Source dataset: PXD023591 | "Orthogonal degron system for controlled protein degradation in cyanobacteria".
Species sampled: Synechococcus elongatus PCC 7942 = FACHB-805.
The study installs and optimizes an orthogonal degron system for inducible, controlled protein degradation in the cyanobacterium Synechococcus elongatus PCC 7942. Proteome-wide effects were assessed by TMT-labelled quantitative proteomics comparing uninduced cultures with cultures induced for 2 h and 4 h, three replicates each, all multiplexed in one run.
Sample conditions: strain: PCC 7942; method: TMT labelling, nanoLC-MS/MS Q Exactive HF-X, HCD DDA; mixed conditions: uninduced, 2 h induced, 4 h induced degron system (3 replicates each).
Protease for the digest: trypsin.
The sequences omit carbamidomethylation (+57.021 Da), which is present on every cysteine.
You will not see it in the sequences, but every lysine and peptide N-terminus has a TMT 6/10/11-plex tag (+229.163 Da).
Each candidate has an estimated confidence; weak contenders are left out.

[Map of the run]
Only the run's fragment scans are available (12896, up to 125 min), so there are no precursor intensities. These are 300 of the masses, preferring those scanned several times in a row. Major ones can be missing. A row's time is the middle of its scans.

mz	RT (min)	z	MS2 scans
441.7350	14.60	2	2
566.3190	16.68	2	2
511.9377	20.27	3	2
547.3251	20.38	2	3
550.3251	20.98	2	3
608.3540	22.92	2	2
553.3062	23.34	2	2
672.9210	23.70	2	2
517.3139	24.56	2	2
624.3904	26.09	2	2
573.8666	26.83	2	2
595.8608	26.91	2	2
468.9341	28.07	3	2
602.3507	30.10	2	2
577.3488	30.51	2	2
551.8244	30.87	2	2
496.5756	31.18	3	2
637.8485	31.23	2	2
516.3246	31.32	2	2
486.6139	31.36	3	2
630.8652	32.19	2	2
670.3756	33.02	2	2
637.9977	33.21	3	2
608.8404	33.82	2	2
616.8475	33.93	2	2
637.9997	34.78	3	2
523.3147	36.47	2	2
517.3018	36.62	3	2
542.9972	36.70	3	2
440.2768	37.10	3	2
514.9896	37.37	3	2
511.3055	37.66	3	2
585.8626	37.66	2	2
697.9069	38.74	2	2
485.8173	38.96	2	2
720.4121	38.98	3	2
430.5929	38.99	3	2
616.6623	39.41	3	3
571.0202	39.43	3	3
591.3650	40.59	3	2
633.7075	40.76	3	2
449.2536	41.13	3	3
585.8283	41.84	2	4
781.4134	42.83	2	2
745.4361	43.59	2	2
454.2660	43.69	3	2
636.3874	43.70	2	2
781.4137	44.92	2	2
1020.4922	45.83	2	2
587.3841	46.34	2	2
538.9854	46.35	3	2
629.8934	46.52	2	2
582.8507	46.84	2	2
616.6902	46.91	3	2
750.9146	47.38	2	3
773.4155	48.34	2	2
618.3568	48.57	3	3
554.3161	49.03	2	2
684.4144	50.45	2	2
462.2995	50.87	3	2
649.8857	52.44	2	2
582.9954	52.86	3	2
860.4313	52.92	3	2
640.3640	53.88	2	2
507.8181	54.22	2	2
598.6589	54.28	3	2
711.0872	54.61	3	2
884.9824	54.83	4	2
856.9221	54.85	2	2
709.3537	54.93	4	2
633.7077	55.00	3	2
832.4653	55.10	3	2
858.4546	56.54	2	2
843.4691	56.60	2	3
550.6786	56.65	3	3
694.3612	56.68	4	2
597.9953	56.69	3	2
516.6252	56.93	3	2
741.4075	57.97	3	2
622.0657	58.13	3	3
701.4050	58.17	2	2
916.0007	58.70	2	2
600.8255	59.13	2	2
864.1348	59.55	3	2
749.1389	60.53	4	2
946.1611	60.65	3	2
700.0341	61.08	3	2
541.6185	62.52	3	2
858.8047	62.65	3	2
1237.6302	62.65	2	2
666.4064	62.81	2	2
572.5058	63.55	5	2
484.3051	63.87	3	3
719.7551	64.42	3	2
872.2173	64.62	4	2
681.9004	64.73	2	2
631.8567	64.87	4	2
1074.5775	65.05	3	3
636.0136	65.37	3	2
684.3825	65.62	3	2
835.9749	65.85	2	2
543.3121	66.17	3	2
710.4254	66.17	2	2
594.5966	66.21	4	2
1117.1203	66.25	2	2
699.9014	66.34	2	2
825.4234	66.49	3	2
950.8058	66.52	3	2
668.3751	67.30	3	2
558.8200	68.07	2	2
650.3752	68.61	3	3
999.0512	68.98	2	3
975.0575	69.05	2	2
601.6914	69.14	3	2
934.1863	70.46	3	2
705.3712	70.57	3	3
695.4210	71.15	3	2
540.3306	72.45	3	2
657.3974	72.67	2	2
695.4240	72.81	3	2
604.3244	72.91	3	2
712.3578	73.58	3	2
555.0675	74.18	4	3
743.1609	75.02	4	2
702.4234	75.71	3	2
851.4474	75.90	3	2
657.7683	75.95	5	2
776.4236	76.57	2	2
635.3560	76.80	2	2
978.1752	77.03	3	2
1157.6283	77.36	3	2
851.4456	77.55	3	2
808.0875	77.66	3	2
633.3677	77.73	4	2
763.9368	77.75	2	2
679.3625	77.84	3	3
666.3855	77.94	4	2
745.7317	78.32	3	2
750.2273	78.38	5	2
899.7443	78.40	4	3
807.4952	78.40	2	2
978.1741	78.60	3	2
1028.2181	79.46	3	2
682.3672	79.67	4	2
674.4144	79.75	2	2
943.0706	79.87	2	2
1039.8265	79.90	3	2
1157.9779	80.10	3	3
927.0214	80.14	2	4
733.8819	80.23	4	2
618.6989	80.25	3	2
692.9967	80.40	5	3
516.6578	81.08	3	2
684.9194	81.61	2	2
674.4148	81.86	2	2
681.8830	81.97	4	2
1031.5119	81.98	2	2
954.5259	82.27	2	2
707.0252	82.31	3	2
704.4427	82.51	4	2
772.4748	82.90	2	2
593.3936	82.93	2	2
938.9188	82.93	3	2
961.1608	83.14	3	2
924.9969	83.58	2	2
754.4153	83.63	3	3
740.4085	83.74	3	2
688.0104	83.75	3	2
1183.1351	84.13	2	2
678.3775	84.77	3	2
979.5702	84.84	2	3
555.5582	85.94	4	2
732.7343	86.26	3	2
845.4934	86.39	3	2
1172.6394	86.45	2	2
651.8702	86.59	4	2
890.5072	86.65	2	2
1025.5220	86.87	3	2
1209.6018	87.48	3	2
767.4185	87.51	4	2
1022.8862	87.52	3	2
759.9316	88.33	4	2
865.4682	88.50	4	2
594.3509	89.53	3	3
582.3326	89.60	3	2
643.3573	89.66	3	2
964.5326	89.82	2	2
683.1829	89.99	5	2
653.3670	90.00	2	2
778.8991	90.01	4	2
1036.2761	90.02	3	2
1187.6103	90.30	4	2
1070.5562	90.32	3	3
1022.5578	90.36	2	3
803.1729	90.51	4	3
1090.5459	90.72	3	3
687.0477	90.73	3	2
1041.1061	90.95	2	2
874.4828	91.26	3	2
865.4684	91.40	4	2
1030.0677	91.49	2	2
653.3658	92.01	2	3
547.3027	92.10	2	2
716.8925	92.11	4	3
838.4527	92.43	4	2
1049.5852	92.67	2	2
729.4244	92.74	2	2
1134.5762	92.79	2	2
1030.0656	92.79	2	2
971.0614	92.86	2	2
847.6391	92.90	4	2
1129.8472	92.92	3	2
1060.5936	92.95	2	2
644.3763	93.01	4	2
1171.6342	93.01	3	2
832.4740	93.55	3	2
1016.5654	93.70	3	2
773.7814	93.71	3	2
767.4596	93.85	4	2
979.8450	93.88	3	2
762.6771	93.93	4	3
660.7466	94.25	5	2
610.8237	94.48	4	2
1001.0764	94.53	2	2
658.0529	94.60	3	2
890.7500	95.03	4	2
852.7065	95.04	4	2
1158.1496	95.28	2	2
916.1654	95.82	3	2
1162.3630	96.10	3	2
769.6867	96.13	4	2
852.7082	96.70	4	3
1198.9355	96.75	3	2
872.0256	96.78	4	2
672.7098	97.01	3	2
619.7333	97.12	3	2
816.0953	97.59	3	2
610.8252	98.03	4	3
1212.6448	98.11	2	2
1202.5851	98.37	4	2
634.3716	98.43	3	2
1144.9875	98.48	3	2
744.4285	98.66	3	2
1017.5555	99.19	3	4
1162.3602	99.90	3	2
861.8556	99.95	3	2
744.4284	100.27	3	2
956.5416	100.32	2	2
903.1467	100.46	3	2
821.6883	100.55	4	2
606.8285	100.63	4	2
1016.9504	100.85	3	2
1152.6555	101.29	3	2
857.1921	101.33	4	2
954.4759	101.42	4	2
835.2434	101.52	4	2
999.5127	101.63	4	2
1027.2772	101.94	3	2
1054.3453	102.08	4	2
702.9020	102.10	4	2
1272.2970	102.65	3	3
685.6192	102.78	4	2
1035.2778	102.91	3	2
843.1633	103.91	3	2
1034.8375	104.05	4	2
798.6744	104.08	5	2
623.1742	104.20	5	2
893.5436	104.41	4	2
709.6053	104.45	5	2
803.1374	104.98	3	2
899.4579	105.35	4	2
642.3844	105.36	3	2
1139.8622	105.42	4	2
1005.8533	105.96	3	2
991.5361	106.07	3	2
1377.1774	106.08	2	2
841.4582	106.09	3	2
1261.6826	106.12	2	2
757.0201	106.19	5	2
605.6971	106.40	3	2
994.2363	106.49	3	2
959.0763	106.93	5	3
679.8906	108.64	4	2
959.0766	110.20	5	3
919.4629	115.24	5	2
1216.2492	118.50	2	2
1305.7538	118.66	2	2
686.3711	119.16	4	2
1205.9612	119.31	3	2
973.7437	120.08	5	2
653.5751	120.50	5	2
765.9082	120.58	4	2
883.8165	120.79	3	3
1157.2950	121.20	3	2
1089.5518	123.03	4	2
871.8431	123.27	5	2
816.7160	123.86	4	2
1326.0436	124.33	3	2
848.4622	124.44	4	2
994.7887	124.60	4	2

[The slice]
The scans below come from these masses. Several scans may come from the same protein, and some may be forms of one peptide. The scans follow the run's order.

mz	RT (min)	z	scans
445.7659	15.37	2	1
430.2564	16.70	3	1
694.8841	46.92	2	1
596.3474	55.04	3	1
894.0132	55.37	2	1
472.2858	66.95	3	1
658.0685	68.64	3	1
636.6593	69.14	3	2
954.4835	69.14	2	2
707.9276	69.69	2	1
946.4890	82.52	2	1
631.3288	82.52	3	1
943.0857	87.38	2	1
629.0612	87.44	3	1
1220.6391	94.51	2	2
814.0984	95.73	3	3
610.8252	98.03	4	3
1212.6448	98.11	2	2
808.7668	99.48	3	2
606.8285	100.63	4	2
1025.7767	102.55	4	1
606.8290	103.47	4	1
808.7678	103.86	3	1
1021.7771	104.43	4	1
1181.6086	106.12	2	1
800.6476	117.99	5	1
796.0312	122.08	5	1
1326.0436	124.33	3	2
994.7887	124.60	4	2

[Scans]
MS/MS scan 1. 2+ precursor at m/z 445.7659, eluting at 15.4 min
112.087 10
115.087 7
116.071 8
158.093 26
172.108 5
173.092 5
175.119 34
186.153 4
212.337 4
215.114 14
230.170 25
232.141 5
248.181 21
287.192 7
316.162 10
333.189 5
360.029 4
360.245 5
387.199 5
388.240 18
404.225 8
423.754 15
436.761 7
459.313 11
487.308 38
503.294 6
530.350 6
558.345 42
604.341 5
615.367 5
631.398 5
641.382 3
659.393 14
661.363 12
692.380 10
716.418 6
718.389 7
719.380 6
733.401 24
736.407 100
Fragment annotation:
ion	m/z
y1+	175.119
y2+	232.141
y3+	333.189
y4+	404.225
y5+	503.294
y6+	604.341
b1+	287.192
b2+	388.240
b3+	487.308
b4+	558.345
b5+	659.393
b6+	716.418
y1-NH3+	158.093
y2-NH3+	215.114
y3-NH3+	316.162
y4-NH3+	387.199
b5-H2O+	641.382
a2+	360.245
a3+	459.313
a4+	530.350
a5+	631.398
precursor-H2O++	436.761
internal AT	173.092
immonium R-NH3	112.087
tag ion	230.170
Plausible peptides:
1. GTVATGR, 99%

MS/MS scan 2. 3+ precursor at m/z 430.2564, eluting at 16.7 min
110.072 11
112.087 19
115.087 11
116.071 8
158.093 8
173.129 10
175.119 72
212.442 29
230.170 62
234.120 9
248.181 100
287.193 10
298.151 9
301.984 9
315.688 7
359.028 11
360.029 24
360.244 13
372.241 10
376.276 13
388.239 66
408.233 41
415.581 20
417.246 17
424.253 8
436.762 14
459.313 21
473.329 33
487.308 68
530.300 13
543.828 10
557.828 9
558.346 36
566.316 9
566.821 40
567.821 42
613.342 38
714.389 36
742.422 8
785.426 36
Compared with scan 1, this peptide measures about 398.23 Da heavier. Recurring here: scan 1's b1+, b2+, b3+, b4+ and y1+.
Fragment annotation:
ion	m/z
y1+	175.119
y3+	417.246
y5++	315.688
b1+	287.193
b2+	388.239
b3+	487.308
b4+	558.346
b7++	436.762
b9++	557.828
y1-NH3+	158.093
y5-NH3+	613.342
y6-NH3+	714.389
y7-NH3+	785.426
a2+	360.244
a3+	459.313
precursor-H2O+++	424.253
immonium R-NH3	112.087
tag ion	230.170
Plausible peptides:
1. GTVATGRIER, 99%

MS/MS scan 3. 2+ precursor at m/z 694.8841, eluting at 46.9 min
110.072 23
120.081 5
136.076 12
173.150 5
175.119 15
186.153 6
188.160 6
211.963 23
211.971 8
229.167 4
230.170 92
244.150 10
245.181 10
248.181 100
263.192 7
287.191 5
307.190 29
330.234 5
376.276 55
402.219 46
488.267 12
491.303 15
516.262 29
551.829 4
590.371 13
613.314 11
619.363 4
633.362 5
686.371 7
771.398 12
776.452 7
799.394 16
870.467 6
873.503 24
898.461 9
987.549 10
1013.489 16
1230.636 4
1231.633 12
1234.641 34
Fragment annotation:
ion	m/z
y1+	376.276
y2+	491.303
y3+	590.371
y4+	776.452
y5+	873.503
y6+	987.549
b1+	287.191
b2+	402.219
b3+	516.262
b4+	613.314
b5+	799.394
b6+	898.461
b7+	1013.489
a3+	488.267
a5+	771.398
a6+	870.467
precursor-NH3++	686.371
tag ion	230.170
Plausible peptides:
1. GDNPWVDK, 99%

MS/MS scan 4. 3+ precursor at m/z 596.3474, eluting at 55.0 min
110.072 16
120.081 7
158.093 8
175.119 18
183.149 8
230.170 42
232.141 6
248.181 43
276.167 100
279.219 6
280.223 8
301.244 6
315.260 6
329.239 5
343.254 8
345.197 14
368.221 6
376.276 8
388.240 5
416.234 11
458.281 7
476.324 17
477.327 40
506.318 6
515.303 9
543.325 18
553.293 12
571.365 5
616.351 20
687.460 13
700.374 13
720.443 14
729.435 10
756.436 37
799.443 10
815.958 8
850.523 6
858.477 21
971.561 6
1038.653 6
Fragment annotation:
ion	m/z
y1+	175.119
y2+	276.167
b1+	329.239
b3+	515.303
b4+	616.351
b5+	729.435
b6+	858.477
b7+	971.561
b12++	756.436
y1-NH3+	158.093
y6-NH3+	700.374
y7-NH3+	799.443
a1+	301.244
tag ion	230.170
Plausible peptides:
1. VGETIEIVGLRDTR, 98%

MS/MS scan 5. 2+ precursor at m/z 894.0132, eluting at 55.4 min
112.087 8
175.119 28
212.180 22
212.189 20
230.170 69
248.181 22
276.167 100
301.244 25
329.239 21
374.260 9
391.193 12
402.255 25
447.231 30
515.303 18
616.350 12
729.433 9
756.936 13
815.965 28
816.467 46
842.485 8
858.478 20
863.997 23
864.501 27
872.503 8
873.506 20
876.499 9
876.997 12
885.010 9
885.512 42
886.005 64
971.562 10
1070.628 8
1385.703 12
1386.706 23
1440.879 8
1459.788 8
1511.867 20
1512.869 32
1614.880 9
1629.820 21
The same neutral mass as scan 4, in a different charge state and at about the same time. The peaks in common include that scan's b1+, b3+, b4+, b5+, b6+, b7+, y1+ and y2+.
Fragment annotation:
ion	m/z
y1+	175.119
y2+	276.167
y3+	391.193
y7+	816.467
b1+	329.239
b3+	515.303
b4+	616.350
b5+	729.433
b6+	858.478
b7+	971.562
b8+	1070.628
b12+	1511.867
a1+	301.244
precursor-H2O++	885.010
immonium R-NH3	112.087
tag ion	230.170
b12+ 13C	1512.869
Plausible peptides:
1. VGETIEIVGLRDTR, 99%

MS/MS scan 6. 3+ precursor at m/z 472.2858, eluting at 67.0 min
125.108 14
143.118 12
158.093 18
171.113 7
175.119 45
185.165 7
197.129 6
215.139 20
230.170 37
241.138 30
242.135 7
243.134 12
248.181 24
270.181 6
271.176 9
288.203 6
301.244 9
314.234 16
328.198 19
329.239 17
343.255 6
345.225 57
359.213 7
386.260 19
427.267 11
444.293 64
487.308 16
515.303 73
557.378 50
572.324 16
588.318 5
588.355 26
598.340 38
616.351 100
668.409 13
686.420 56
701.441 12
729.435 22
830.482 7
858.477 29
Relative to scan 5, this peptide measures about 372.18 Da lighter. Shared peaks include scan 5's b1+, b3+, b4+, b5+, b6+ and y1+. Shifted by that mass: scan 5's y7+ to 444.293 (y4+ here).
Fragment annotation:
ion	m/z
y1+	175.119
y2+	288.203
y3+	345.225
y4+	444.293
y5+	557.378
y6+	686.420
b1+	329.239
b2+	386.260
b3+	515.303
b4+	616.351
b5+	729.435
b6+	858.477
y1-NH3+	158.093
y2-NH3+	271.176
y3-NH3+	328.198
y4-NH3+	427.267
y6-H2O+	668.409
b4-H2O+	598.340
a1+	301.244
a3+	487.308
a4+	588.355
a5+	701.441
a6+	830.482
internal GL-CO	143.118
internal GL	171.113
internal TI-H2O	197.129
internal TI	215.139
internal IE	243.134
internal IVG	270.181
tag ion	230.170
Plausible peptides:
1. VGETIEIVGLR, 99%

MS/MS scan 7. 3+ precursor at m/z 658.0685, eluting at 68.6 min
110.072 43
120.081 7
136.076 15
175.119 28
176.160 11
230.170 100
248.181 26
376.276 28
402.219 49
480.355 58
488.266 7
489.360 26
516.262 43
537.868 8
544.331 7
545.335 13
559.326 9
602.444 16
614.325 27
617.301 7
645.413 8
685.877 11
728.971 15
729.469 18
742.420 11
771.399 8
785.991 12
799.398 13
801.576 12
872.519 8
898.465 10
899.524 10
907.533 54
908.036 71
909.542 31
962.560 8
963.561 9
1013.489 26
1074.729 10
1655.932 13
Relative to scan 3, this peptide measures about 583.43 Da heavier. Recurring here: that scan's b2+, b3+, b5+, b6+, b7+ and y1+. Moved by the same mass: scan 3's y2+ to 1074.729 (y5+ here).
Fragment annotation:
ion	m/z
y1+	376.276
y2+	489.360
y3+	602.444
y4++	480.355
y5+	1074.729
y5++	537.868
y8++	728.971
y9++	785.991
b2+	402.219
b3+	516.262
b5+	799.398
b6+	898.465
b7+	1013.489
b8++	685.877
b9++	742.420
a3+	488.266
a5+	771.399
tag ion	230.170
y8++ 13C	729.469
Plausible peptides:
1. GDNPWVDKILK, 99%

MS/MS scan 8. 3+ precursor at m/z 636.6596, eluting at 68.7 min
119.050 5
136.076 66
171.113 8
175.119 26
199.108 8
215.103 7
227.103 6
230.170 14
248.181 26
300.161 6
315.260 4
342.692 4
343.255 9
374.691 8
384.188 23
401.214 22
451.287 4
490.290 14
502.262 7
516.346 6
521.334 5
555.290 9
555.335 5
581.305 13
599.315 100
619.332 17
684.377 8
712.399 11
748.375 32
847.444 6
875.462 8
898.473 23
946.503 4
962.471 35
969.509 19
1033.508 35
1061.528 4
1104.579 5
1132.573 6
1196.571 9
Fragment annotation:
ion	m/z
y1+	175.119
y3+	401.214
y4+	502.262
y5+	599.315
y5++	300.161
y6+	712.399
y7+	875.462
y8+	946.503
y9+	1061.528
b1+	343.255
b2+	490.290
b3+	619.332
b4+	748.375
b5+	847.444
b6+	962.471
b7+	1033.508
b8+	1196.571
y3-NH3+	384.188
y5-H2O+	581.305
b3-CH4SO+	555.335
b4-CH4SO+	684.377
b6-CH4SO+	898.473
b7-CH4SO+	969.509
b8-CH4SO+	1132.573
a1+	315.260
internal PT-CO	171.113
internal PT	199.108
internal VD	215.103
internal PE	227.103
immonium Y	136.076
tag ion	230.170
Plausible peptides:
1. LM[Oxidation]EEVDAYIPTPER, 99%

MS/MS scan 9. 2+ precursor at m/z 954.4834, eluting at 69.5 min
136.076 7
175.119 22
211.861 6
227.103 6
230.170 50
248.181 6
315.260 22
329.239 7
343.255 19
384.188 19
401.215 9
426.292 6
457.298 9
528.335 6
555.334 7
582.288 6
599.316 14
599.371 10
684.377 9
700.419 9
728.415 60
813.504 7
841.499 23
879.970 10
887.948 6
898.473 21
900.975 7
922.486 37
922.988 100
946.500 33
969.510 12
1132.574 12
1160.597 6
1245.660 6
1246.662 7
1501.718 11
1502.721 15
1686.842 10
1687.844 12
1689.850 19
Same neutral mass as scan 8, at another charge. The peaks in common include scan 8's b1+, y1+, y3+, y5+ and y8+.
Fragment annotation:
ion	m/z
y1+	175.119
y3+	401.215
y5+	599.316
y8+	946.500
y10+	1160.597
b1+	343.255
y3-NH3+	384.188
y5-NH3+	582.288
y13-CH4SO+	1501.718
b2-CH4SO+	426.292
b3-CH4SO+	555.334
b4-CH4SO+	684.377
b6-CH4SO+	898.473
b7-CH4SO+	969.510
b8-CH4SO+	1132.574
b9-CH4SO+	1245.660
a1+	315.260
precursor-CH4SO++	922.486
immonium Y	136.076
tag ion	230.170
b9-CH4SO+ 13C	1246.662
y13-CH4SO+ 13C	1502.721
Plausible peptides:
1. LM[Oxidation]EEVDAYIPTPER, 90%

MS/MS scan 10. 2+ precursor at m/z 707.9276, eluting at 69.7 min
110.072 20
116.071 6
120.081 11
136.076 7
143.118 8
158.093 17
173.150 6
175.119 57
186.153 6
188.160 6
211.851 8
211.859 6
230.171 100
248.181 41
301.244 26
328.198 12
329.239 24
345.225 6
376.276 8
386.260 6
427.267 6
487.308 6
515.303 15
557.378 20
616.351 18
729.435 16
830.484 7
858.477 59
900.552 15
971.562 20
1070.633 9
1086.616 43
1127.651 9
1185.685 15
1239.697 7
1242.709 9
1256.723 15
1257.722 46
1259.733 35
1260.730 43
The same neutral mass as scan 6, in a different charge state, but 3 min later. The peaks in common include that scan's b2+, b3+, b4+, b5+, b6+, y1+, y3+ and y5+.
Fragment annotation:
ion	m/z
y1+	175.119
y3+	345.225
y5+	557.378
y8+	900.552
y10+	1086.616
b1+	329.239
b2+	386.260
b3+	515.303
b4+	616.351
b5+	729.435
b6+	858.477
b7+	971.562
b8+	1070.633
b9+	1127.651
y1-NH3+	158.093
y3-NH3+	328.198
y4-NH3+	427.267
a1+	301.244
a3+	487.308
a6+	830.484
tag ion	230.171
Plausible peptides:
1. VGETIEIVGLR, 99%

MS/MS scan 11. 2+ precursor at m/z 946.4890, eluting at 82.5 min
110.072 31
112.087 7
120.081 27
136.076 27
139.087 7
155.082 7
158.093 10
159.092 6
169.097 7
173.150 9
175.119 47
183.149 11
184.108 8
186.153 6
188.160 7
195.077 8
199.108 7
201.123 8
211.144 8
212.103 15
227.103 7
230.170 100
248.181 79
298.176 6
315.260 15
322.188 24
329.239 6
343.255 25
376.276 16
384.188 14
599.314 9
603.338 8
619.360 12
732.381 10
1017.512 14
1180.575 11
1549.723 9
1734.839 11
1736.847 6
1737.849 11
Compared with scan 9, this peptide measures about 15.99 Da lighter. Recurring here: scan 9's b1+, y1+ and y5+.
Fragment annotation:
ion	m/z
y1+	175.119
y5+	599.314
y13+	1549.723
b1+	343.255
b3+	603.338
b4+	732.381
b7+	1017.512
b8+	1180.575
y1-NH3+	158.093
y3-NH3+	384.188
a1+	315.260
immonium R-NH3	112.087
immonium Y	136.076
tag ion	230.170
Plausible peptides:
1. LMEEVDAYIPTPER, 99%

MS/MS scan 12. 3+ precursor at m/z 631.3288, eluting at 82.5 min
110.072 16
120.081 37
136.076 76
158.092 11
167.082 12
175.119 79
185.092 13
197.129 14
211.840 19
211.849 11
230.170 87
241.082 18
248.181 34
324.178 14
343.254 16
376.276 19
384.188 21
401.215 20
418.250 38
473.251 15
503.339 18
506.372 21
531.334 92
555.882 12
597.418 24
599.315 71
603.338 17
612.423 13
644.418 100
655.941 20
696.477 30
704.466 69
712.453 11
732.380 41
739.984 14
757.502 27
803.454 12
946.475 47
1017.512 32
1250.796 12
Same neutral mass as scan 11, at another charge and at about the same time. Recurring here: scan 11's b1+, b3+, b4+, b7+, y1+ and y5+.
Fragment annotation:
ion	m/z
y1+	175.119
y3+	401.215
y5+	599.315
b1+	343.254
b3+	603.338
b4+	732.380
b6+	946.475
b7+	1017.512
y1-NH3+	158.092
y3-NH3+	384.188
immonium Y	136.076
tag ion	230.170
Plausible peptides:
1. LMEEVDAYIPTPER, 99%
Likely also present: STLLLTDSGGLQEEAPSLGKPVLVLR, 5+, precursor 631.17. Ions: b2+ 418.250, b3+ 531.334, b4+ 644.418, y6+ 696.477, b5+ 757.502

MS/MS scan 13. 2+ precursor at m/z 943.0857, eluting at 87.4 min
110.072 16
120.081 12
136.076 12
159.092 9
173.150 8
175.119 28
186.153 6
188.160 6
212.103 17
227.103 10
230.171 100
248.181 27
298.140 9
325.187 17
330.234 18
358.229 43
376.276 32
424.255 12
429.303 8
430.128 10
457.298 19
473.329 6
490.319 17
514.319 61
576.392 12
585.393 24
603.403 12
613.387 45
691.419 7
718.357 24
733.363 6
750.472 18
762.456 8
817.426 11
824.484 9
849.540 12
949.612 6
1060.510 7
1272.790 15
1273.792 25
Fragment annotation:
ion	m/z
y1+	376.276
y2+	490.319
y3+	603.403
y4+	750.472
y5+	849.540
y9+	1272.790
b1+	358.229
b2+	457.298
b3+	514.319
b4+	613.387
b6+	824.484
y3-H2O+	585.393
a1+	330.234
a2+	429.303
internal PN	212.103
internal PNI	325.187
internal VPNI	424.255
immonium F	120.081
tag ion	230.171
Plausible peptides:
1. QVGVPNIVVFLNK, 99%

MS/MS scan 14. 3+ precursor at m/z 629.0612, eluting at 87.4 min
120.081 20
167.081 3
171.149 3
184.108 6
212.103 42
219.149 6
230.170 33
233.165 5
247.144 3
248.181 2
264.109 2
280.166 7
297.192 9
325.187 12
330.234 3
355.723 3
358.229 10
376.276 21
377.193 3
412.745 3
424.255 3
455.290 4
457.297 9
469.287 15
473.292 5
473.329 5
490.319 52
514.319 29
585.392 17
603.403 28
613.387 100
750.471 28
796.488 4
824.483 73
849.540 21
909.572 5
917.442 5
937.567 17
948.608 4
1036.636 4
The same neutral mass as scan 13, in a different charge state and at about the same time. Shared peaks include scan 13's b3+, b4+, b6+, y1+, y2+, y3+, y4+ and y5+.
Fragment annotation:
ion	m/z
y1+	376.276
y2+	490.319
y3+	603.403
y4+	750.471
y5+	849.540
y6+	948.608
b1+	358.229
b2+	457.297
b3+	514.319
b4+	613.387
b6+	824.483
b7+	937.567
b8+	1036.636
y2-NH3+	473.292
y3-H2O+	585.392
a1+	330.234
a6+	796.488
a7+	909.572
internal PN-CO	184.108
internal PN	212.103
internal VF-CO	219.149
internal VF	247.144
internal PNI	325.187
internal VPNI	424.255
immonium F	120.081
tag ion	230.170
Plausible peptides:
1. QVGVPNIVVFLNK, 99%

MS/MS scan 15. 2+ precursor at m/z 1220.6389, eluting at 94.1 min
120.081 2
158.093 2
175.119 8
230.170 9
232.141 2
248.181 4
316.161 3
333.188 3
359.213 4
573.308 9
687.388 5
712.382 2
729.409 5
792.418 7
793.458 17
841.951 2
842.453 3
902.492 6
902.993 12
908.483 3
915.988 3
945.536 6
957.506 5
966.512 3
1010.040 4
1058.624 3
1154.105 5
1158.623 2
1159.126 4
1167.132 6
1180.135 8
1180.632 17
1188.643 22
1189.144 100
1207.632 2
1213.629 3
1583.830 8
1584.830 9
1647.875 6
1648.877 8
Fragment annotation:
ion	m/z
y1+	175.119
y2+	232.141
y3+	333.188
y7+	793.458
y8+	908.483
y11+	1207.632
b1+	359.213
b3+	573.308
b4+	729.409
y1-NH3+	158.093
y3-NH3+	316.161
y15-CH4SO+	1647.875
b4-NH3+	712.382
b12-CH4SO+	1583.830
precursor-CH4SO++	1188.643
immonium F	120.081
tag ion	230.170
b12-CH4SO+ 13C	1584.830
y15-CH4SO+ 13C	1648.877
Plausible peptides:
1. EVDRPFLM[Oxidation]AVEDVFTITGR, 99%

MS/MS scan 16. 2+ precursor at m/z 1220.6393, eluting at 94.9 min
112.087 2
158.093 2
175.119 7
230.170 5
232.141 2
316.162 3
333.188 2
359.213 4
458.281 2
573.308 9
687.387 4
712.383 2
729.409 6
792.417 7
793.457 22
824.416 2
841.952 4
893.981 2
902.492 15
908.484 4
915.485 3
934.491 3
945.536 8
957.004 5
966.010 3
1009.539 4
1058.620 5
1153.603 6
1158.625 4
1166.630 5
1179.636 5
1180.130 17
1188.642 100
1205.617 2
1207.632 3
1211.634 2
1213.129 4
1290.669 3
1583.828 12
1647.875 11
The same precursor as scan 15. The peaks in common include that scan's b3+, b4+, y1+, y2+, y3+, y7+, y8+ and y11+.
Fragment annotation:
ion	m/z
y1+	175.119
y2+	232.141
y3+	333.188
y7+	793.457
y8+	908.484
y11+	1207.632
y16++	934.491
b1+	359.213
b2+	458.281
b3+	573.308
b4+	729.409
b12++	824.416
y1-NH3+	158.093
y3-NH3+	316.162
y12-CH4SO+	1290.669
y15-CH4SO+	1647.875
y16-CH4SO++	902.492
b4-NH3+	712.383
b12-CH4SO+	1583.828
precursor-CH4SO++	1188.642
precursor-H2O++	1211.634
immonium R-NH3	112.087
tag ion	230.170
Plausible peptides:
1. EVDRPFLM[Oxidation]AVEDVFTITGR, 99%

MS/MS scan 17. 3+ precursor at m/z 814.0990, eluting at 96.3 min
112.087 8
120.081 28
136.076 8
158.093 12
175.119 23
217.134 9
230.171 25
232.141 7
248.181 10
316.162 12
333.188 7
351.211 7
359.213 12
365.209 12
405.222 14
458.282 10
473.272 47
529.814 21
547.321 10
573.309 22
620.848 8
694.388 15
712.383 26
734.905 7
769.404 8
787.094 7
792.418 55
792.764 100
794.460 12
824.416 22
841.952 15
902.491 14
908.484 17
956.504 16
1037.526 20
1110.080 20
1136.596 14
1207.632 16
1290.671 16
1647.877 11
The same neutral mass as scan 16, in a different charge state. The peaks in common include that scan's b2+, b3+, b12++, y1+, y2+, y3+, y8+ and y11+.
Fragment annotation:
ion	m/z
y1+	175.119
y2+	232.141
y3+	333.188
y5+	547.321
y6+	694.388
y8+	908.484
y9+	1037.526
y10+	1136.596
y11+	1207.632
b1+	359.213
b2+	458.282
b3+	573.309
b4++	365.209
b12++	824.416
y1-NH3+	158.093
y3-NH3+	316.162
y12-CH4SO+	1290.671
y15-CH4SO+	1647.877
b4-NH3+	712.383
b5-NH3++	405.222
b6-NH3+	956.504
precursor-CH4SO+++	792.764
immonium R-NH3	112.087
immonium F	120.081
tag ion	230.171
Plausible peptides:
1. EVDRPFLM[Oxidation]AVEDVFTITGR, 99%

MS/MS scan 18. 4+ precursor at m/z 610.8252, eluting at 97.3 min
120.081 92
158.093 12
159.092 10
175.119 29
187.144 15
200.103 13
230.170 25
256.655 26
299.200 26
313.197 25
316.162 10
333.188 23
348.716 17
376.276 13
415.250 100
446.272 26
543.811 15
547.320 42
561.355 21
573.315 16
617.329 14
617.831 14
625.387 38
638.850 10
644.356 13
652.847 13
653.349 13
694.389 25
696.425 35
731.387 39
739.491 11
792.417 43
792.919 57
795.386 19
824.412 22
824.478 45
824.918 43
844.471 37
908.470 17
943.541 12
The same neutral mass as scan 17, in a different charge state. The peaks in common include scan 17's b12++, y1+, y3+, y5+ and y6+.
Fragment annotation:
ion	m/z
y1+	175.119
y3+	333.188
y4+	446.272
y5+	547.320
y6+	694.389
b7++	543.811
b8++	617.329
b9++	652.847
b12++	824.412
y1-NH3+	158.093
y3-NH3+	316.162
immonium F	120.081
tag ion	230.170
b8++ 13C	617.831
b9++ 13C	653.349
b12++ 13C	824.918
Plausible peptides:
1. EVDRPFLM[Oxidation]AVEDVFTITGR, 99%
Likely also present: ANPLAQVLSAAM[Oxidation]MLR, 3+, precursor 611.01. Ions: b2+ 415.250, b4+ 625.387, b5+ 696.425, y7+ 795.386, b6+ 824.478, y8+ 908.470

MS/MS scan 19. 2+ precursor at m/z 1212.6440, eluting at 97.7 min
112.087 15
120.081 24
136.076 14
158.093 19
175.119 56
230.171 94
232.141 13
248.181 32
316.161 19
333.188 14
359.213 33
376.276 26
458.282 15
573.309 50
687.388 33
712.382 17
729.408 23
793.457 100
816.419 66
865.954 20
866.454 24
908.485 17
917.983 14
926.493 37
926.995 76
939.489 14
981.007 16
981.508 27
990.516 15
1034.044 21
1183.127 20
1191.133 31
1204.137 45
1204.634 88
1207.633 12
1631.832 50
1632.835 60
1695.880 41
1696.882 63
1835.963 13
Relative to scan 15, the neutral mass is about 15.99 Da lighter. Recurring here: that scan's b3+, b4+, y1+, y2+, y3+, y7+, y8+ and y11+.
Fragment annotation:
ion	m/z
y1+	175.119
y2+	232.141
y3+	333.188
y7+	793.457
y8+	908.485
y11+	1207.633
y15+	1695.880
y16++	926.493
b1+	359.213
b2+	458.282
b3+	573.309
b4+	729.408
b12+	1631.832
b12++	816.419
b13++	865.954
b14++	939.489
y1-NH3+	158.093
y3-NH3+	316.161
y16-NH3++	917.983
b4-NH3+	712.382
b15-H2O++	981.007
b15-NH3++	981.508
precursor-NH3++	1204.137
immonium R-NH3	112.087
immonium F	120.081
tag ion	230.171
b13++ 13C	866.454
y16++ 13C	926.995
precursor-NH3++ 13C	1204.634
b12+ 13C	1632.835
y15+ 13C	1696.882
Plausible peptides:
1. EVDRPFLMAVEDVFTITGR, 99%

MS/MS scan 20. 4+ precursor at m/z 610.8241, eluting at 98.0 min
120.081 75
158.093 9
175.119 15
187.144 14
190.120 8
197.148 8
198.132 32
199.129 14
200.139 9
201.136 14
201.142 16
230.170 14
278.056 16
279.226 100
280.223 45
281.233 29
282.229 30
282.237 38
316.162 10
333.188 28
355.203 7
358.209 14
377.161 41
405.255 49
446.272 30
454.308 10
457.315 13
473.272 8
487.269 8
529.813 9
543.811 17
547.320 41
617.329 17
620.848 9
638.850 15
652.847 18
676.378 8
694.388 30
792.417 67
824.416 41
The same neutral mass as scan 16, in a different charge state, but 3 min later. Recurring here: scan 16's b12++, y1+ and y3+.
Fragment annotation:
ion	m/z
y1+	175.119
y3+	333.188
y4+	446.272
y5+	547.320
y6+	694.388
b6++	487.269
b7++	543.811
b8++	617.329
b9++	652.847
b12++	824.416
y1-NH3+	158.093
y3-NH3+	316.162
y6-H2O+	676.378
immonium F	120.081
tag ion	230.170
Plausible peptides:
1. EVDRPFLM[Oxidation]AVEDVFTITGR, 99%

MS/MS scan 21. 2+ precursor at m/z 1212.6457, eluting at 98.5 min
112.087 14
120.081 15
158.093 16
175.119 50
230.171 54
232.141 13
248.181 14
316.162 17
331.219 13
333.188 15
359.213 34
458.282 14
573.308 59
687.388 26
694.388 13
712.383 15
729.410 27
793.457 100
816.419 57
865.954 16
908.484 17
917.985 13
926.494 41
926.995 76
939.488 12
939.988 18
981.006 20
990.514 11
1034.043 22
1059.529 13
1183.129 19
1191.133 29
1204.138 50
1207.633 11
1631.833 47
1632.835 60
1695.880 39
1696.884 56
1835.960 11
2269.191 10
Same precursor as scan 19. Shared peaks include that scan's y1+, y2+, y3+, y7+, y8+, y11+, y15+ and y16++.
Fragment annotation:
ion	m/z
y1+	175.119
y2+	232.141
y3+	333.188
y6+	694.388
y7+	793.457
y8+	908.484
y11+	1207.633
y15+	1695.880
y16++	926.494
b1+	359.213
b2+	458.282
b3+	573.308
b4+	729.410
b12+	1631.833
b12++	816.419
b13++	865.954
b14++	939.488
y1-NH3+	158.093
y3-NH3+	316.162
y16-NH3++	917.985
b4-NH3+	712.383
b15-H2O++	981.006
a1+	331.219
precursor-NH3++	1204.138
immonium R-NH3	112.087
immonium F	120.081
tag ion	230.171
y16++ 13C	926.995
b14++ 13C	939.988
b12+ 13C	1632.835
y15+ 13C	1696.884
Plausible peptides:
1. EVDRPFLMAVEDVFTITGR, 99%

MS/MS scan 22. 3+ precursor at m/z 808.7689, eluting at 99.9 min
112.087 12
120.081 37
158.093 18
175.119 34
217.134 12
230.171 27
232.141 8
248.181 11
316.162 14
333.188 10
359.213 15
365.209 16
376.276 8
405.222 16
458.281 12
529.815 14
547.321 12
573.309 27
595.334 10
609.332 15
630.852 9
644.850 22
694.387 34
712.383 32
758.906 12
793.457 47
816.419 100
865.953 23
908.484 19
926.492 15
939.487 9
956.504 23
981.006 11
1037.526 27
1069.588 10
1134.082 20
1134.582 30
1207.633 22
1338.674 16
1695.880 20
The same neutral mass as scan 21, at another charge. The peaks in common include that scan's y2+, y3+, y6+, y7+, y8+, y11+, y15+ and y16++.
Fragment annotation:
ion	m/z
y1+	175.119
y2+	232.141
y3+	333.188
y5+	547.321
y6+	694.387
y7+	793.457
y8+	908.484
y9+	1037.526
y11+	1207.633
y12+	1338.674
y15+	1695.880
y16++	926.492
b1+	359.213
b2+	458.281
b3+	573.309
b4++	365.209
b8++	609.332
b9++	644.850
b11++	758.906
b12++	816.419
b13++	865.953
b14++	939.487
y1-NH3+	158.093
y3-NH3+	316.162
b4-NH3+	712.383
b5-NH3++	405.222
b6-NH3+	956.504
b7-NH3+	1069.588
b15-H2O++	981.006
immonium R-NH3	112.087
immonium F	120.081
tag ion	230.171
Plausible peptides:
1. EVDRPFLMAVEDVFTITGR, 99%

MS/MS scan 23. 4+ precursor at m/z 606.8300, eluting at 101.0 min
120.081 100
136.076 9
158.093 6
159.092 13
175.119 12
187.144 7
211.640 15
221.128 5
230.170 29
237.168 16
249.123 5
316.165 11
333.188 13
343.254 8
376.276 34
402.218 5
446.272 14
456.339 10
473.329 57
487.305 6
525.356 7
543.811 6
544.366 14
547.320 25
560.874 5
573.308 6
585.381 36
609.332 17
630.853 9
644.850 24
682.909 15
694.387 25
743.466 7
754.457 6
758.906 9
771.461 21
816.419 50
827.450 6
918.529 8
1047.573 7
Same neutral mass as scan 22, in a different charge state. The peaks in common include scan 22's b8++, b9++, b11++, b12++, y1+, y3+, y5+ and y6+.
Fragment annotation:
ion	m/z
y1+	175.119
y3+	333.188
y4+	446.272
y5+	547.320
y6+	694.387
b3+	573.308
b7++	543.811
b8++	609.332
b9++	644.850
b11++	758.906
b12++	816.419
y1-NH3+	158.093
y3-NH3+	316.165
internal FT-CO	221.128
internal FT	249.123
immonium F	120.081
tag ion	230.170
Plausible peptides:
1. EVDRPFLMAVEDVFTITGR, 99%
Likely also present: LLEWFEANNSVTFVAPK, 4+, precursor 606.59. Ions: y1+ 376.276, b2+ 456.339, y2+ 473.329, y3+ 544.366, b3+ 585.381, b4+ 771.461, b5+ 918.529, b6+ 1047.573

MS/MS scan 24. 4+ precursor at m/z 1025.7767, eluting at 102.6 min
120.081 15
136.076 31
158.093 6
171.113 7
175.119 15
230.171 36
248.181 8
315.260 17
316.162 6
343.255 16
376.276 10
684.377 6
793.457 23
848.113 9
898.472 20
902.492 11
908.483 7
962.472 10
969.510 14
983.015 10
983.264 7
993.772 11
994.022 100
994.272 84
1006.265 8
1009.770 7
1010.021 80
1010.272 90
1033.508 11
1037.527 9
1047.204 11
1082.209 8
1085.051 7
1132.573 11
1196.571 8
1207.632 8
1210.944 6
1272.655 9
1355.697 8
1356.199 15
Compared with scan 17, the neutral mass is about 1659.80 Da heavier. The peaks in common include scan 17's y1+, y8+, y9+ and y11+.
Fragment annotation:
ion	m/z
y1+	175.119
y7+	793.457
y8+	908.483
y9+	1037.527
y11+	1207.632
b1+	343.255
b6+	962.472
b7+	1033.508
b8+	1196.571
y1-NH3+	158.093
y3-NH3+	316.162
b4-CH4SO+	684.377
b6-CH4SO+	898.472
b7-CH4SO+	969.510
b8-CH4SO+	1132.573
a1+	315.260
precursor-CH4SO++++	1009.770
immonium F	120.081
immonium Y	136.076
tag ion	230.171
Plausible peptides:
1. LM[Oxidation]EEVDAYIPTPEREVDRPFLM[Oxidation]AVEDVFTITGR, 90%

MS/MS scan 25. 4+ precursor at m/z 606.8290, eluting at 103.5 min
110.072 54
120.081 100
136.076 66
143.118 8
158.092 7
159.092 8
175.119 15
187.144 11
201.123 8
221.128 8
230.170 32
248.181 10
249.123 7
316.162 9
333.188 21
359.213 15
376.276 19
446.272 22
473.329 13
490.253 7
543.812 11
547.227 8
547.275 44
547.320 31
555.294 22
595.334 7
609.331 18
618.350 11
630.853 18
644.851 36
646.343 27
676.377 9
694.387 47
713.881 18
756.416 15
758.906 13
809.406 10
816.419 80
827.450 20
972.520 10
Same neutral mass as scan 22, at another charge, but 4 min later. Shared peaks include scan 22's b8++, b9++, b11++, b12++, y1+, y3+, y5+ and y6+.
Fragment annotation:
ion	m/z
y1+	175.119
y3+	333.188
y4+	446.272
y5+	547.320
y6+	694.387
b1+	359.213
b7++	543.812
b8++	609.331
b9++	644.851
b11++	758.906
b12++	816.419
y1-NH3+	158.092
y3-NH3+	316.162
y6-H2O+	676.377
b3-H2O+	555.294
internal FT-CO	221.128
internal FT	249.123
immonium F	120.081
tag ion	230.170
Plausible peptides:
1. EVDRPFLMAVEDVFTITGR, 99%

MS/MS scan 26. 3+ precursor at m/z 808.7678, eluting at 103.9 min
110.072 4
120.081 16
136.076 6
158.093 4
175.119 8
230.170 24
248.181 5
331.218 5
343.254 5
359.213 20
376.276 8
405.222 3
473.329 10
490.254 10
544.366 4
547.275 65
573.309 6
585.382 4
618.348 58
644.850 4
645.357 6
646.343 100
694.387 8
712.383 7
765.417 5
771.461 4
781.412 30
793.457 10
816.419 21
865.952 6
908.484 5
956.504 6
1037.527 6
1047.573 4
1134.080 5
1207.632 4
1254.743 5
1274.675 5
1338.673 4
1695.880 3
Same precursor as scan 22, but 4 min later. Recurring here: scan 22's y1+, y6+, y7+, y8+, y9+, y11+, y12+ and y15+.
Fragment annotation:
ion	m/z
y1+	175.119
y6+	694.387
y7+	793.457
y8+	908.484
y9+	1037.527
y11+	1207.632
y12+	1338.673
y15+	1695.880
b1+	359.213
b3+	573.309
b9++	644.850
b12++	816.419
b13++	865.952
y1-NH3+	158.093
b4-NH3+	712.383
b5-NH3++	405.222
b6-NH3+	956.504
a1+	331.218
immonium F	120.081
tag ion	230.170
b9++ 13C	645.357
Plausible peptides:
1. EVDRPFLMAVEDVFTITGR, 99%

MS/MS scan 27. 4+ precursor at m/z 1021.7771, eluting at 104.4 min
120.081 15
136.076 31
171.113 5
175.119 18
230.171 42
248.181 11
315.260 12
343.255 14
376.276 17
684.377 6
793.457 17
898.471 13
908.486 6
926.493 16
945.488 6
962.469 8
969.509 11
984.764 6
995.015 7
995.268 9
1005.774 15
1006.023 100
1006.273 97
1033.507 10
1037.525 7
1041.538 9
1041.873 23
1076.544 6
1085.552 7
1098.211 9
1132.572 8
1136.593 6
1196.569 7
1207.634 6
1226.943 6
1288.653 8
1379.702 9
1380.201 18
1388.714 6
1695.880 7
Relative to scan 24, the neutral mass is about 16.00 Da lighter. The peaks in common include scan 24's b6+, b7+, b8+, y1+, y7+, y8+, y9+ and y11+.
Fragment annotation:
ion	m/z
y1+	175.119
y7+	793.457
y8+	908.486
y9+	1037.525
y10+	1136.593
y11+	1207.634
y15+	1695.880
y16++	926.493
y27+++	1041.538
b1+	343.255
b6+	962.469
b7+	1033.507
b8+	1196.569
b14++	945.488
y24-NH3++	1379.702
b4-CH4SO+	684.377
b6-CH4SO+	898.471
b7-CH4SO+	969.509
b8-CH4SO+	1132.572
a1+	315.260
precursor-CH4SO++++	1005.774
immonium F	120.081
immonium Y	136.076
tag ion	230.171
y27+++ 13C	1041.873
y24-NH3++ 13C	1380.201
Plausible peptides:
1. LM[Oxidation]EEVDAYIPTPEREVDRPFLMAVEDVFTITGR, 90%

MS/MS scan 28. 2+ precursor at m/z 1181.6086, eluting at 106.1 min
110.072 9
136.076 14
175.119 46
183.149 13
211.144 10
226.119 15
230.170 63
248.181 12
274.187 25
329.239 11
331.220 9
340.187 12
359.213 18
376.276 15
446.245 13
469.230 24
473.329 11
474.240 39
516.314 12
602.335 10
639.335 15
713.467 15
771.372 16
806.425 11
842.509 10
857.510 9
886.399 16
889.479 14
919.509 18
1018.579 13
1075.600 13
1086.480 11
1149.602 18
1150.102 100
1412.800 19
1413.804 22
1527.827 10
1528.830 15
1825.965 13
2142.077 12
Fragment annotation:
ion	m/z
y1+	175.119
y2+	274.187
y4+	516.314
y7+	857.510
y12+	1412.800
y13+	1527.827
b1+	359.213
b2+	474.240
b5-CH4SO+	771.372
b6-CH4SO+	886.399
b8-CH4SO+	1086.480
a1+	331.220
a2+	446.245
precursor-CH4SO++	1149.602
tag ion	230.170
y12+ 13C	1413.804
y13+ 13C	1528.830
Plausible peptides:
1. EDM[Oxidation]VDDAELLELVELEVR, 90%

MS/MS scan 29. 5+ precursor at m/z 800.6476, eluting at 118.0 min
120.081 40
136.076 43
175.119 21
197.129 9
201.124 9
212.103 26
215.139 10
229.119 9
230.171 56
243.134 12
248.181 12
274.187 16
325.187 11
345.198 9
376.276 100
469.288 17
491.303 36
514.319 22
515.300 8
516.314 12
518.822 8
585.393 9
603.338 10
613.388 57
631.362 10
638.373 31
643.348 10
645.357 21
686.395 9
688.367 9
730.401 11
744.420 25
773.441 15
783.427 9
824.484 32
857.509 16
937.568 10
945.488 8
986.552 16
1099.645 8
Against scan 28, the neutral mass is about 1637.00 Da heavier. Recurring here: that scan's y1+, y2+, y4+ and y7+.
Fragment annotation:
ion	m/z
y1+	175.119
y2+	274.187
y4+	516.314
y5+	645.357
y6+	744.420
y7+	857.509
y8+	986.552
y9+	1099.645
b3+	514.319
b4+	613.388
b6+	824.484
b7+	937.568
a4+	585.393
internal PNI	325.187
immonium F	120.081
tag ion	230.171
Plausible peptides:
1. QVGVPNIVVFLNKEDM[Oxidation]VDDAELLELVELEVR, 90%

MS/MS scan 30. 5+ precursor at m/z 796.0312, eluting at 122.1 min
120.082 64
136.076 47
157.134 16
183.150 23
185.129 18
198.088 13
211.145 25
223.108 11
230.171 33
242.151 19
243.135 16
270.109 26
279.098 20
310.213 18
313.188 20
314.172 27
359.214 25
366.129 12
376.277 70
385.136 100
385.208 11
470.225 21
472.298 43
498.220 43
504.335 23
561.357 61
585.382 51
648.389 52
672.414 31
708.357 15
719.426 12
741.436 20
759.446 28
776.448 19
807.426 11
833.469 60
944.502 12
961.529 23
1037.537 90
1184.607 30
Fragment annotation:
ion	m/z
y1+	376.277
y2+	504.335
y3+	561.357
y4+	648.389
y5+	719.426
y6+	776.448
y7+	833.469
y8+	961.529
b1+	359.214
b2+	472.298
b3+	585.382
b4+	672.414
b5+	759.446
b7+	1037.537
b8+	1184.607
y8-NH3+	944.502
b5-H2O+	741.436
internal AL-CO	157.134
internal IP-CO	183.150
internal AL	185.129
internal IP	211.145
internal LQ	242.151
internal LE	243.135
internal PGD	270.109
internal YD	279.098
internal PIV	310.213
internal ALQ	313.188
internal ALE	314.172
internal SYD	366.129
internal PGDD	385.136
internal ALEA	385.208
internal PGDDI	498.220
immonium F	120.082
immonium Y	136.076
tag ion	230.171
Plausible peptides:
1. ELLSSYDFPGDDIPIVAGSALQALEAIQGGASGQK, 90%

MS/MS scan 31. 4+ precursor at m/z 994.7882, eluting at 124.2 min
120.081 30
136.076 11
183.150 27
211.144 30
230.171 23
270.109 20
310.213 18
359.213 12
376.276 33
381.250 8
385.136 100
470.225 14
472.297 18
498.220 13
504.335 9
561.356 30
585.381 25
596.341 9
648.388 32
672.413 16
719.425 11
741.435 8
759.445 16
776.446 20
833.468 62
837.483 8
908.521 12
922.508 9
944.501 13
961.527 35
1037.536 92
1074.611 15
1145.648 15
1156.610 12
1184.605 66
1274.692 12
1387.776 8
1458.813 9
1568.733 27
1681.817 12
Same neutral mass as scan 30, at another charge, but 2 min later. Recurring here: scan 30's y1+, y2+, y3+, y4+, y5+, y6+, y7+ and y8+.
Fragment annotation:
ion	m/z
y1+	376.276
y2+	504.335
y3+	561.356
y4+	648.388
y5+	719.425
y6+	776.446
y7+	833.468
y8+	961.527
y9+	1074.611
y10+	1145.648
y11+	1274.692
y12+	1387.776
y13+	1458.813
b1+	359.213
b2+	472.297
b3+	585.381
b4+	672.413
b5+	759.445
b6+	922.508
b7+	1037.536
b8+	1184.605
b12+	1568.733
b13+	1681.817
y8-NH3+	944.501
b5-H2O+	741.435
a8+	1156.610
internal IP-CO	183.150
internal IP	211.144
internal PGD	270.109
internal PIV	310.213
internal PIVA	381.250
internal PGDD	385.136
internal PGDDI	498.220
immonium F	120.081
immonium Y	136.076
tag ion	230.171
Plausible peptides:
1. ELLSSYDFPGDDIPIVAGSALQALEAIQGGASGQK, 90%

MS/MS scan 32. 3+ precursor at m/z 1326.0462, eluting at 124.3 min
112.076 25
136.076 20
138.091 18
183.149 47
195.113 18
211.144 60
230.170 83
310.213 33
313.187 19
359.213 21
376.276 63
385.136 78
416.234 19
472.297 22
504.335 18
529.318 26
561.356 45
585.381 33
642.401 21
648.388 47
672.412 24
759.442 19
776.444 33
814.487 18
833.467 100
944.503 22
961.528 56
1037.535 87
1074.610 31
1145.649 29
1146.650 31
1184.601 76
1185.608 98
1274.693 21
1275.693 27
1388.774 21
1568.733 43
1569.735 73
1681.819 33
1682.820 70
The same neutral mass as scan 30, in a different charge state, but 2 min later. Shared peaks include scan 30's b8+, y1+, y2+, y3+, y4+, y6+, y7+ and y8+.
Fragment annotation:
ion	m/z
y1+	376.276
y2+	504.335
y3+	561.356
y4+	648.388
y6+	776.444
y7+	833.467
y8+	961.528
y9+	1074.610
y10+	1145.649
y11+	1274.693
b1+	359.213
b2+	472.297
b3+	585.381
b4+	672.412
b5+	759.442
b7+	1037.535
b8+	1184.601
b12+	1568.733
b13+	1681.819
y8-NH3+	944.503
internal IP-CO	183.149
internal IP	211.144
internal PIV	310.213
internal ALQ	313.187
internal PGDD	385.136
immonium Y	136.076
tag ion	230.170
y10+ 13C	1146.650
b8+ 13C	1185.608
y11+ 13C	1275.693
b12+ 13C	1569.735
Plausible peptides:
1. ELLSSYDFPGDDIPIVAGSALQALEAIQGGASGQK, 99%

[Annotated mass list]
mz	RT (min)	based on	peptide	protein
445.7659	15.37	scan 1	GTVATGR	tuf
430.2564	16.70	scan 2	GTVATGRIER	tuf
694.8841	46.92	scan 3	GDNPWVDK	tuf
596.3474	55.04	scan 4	VGETIEIVGLRDTR	tuf
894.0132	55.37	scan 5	VGETIEIVGLRDTR	tuf
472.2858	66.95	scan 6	VGETIEIVGLR	tuf
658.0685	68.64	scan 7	GDNPWVDKILK	tuf
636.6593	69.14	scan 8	LM[Oxidation]EEVDAYIPTPER	tuf
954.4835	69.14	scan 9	LM[Oxidation]EEVDAYIPTPER	tuf
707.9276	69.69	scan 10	VGETIEIVGLR	tuf
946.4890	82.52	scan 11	LMEEVDAYIPTPER	tuf
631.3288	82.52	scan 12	LMEEVDAYIPTPER	tuf
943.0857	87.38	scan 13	QVGVPNIVVFLNK	tuf
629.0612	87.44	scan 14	QVGVPNIVVFLNK	tuf
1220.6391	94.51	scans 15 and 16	EVDRPFLM[Oxidation]AVEDVFTITGR	tuf
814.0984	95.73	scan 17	EVDRPFLM[Oxidation]AVEDVFTITGR	tuf
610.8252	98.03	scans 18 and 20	EVDRPFLM[Oxidation]AVEDVFTITGR	tuf
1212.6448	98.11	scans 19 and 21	EVDRPFLMAVEDVFTITGR	tuf
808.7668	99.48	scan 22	EVDRPFLMAVEDVFTITGR	tuf
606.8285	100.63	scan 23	EVDRPFLMAVEDVFTITGR	tuf
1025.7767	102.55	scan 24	LM[Oxidation]EEVDAYIPTPEREVDRPFLM[Oxidation]AVEDVFTITGR	tuf
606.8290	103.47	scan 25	EVDRPFLMAVEDVFTITGR	tuf
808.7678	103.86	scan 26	EVDRPFLMAVEDVFTITGR	tuf
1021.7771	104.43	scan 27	LM[Oxidation]EEVDAYIPTPEREVDRPFLMAVEDVFTITGR	tuf
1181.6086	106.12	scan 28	EDM[Oxidation]VDDAELLELVELEVR	tuf
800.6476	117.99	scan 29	QVGVPNIVVFLNKEDM[Oxidation]VDDAELLELVELEVR	tuf
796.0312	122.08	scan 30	ELLSSYDFPGDDIPIVAGSALQALEAIQGGASGQK	tuf
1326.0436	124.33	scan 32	ELLSSYDFPGDDIPIVAGSALQALEAIQGGASGQK	tuf
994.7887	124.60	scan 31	ELLSSYDFPGDDIPIVAGSALQALEAIQGGASGQK	tuf

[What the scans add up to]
- Scans 1, 2, 3, 4, 5, 6, 7, 8, 9, 10, 11, 12, 13, 14, 15, 16, 17, 18, 19, 20, 21, 22, 23, 24, 25, 26, 27, 28, 29, 30, 31 and 32: 13 peptides of Elongation factor Tu (tuf, P33171). These scans cover residues 125-244 and 249-262 of its 409 residues.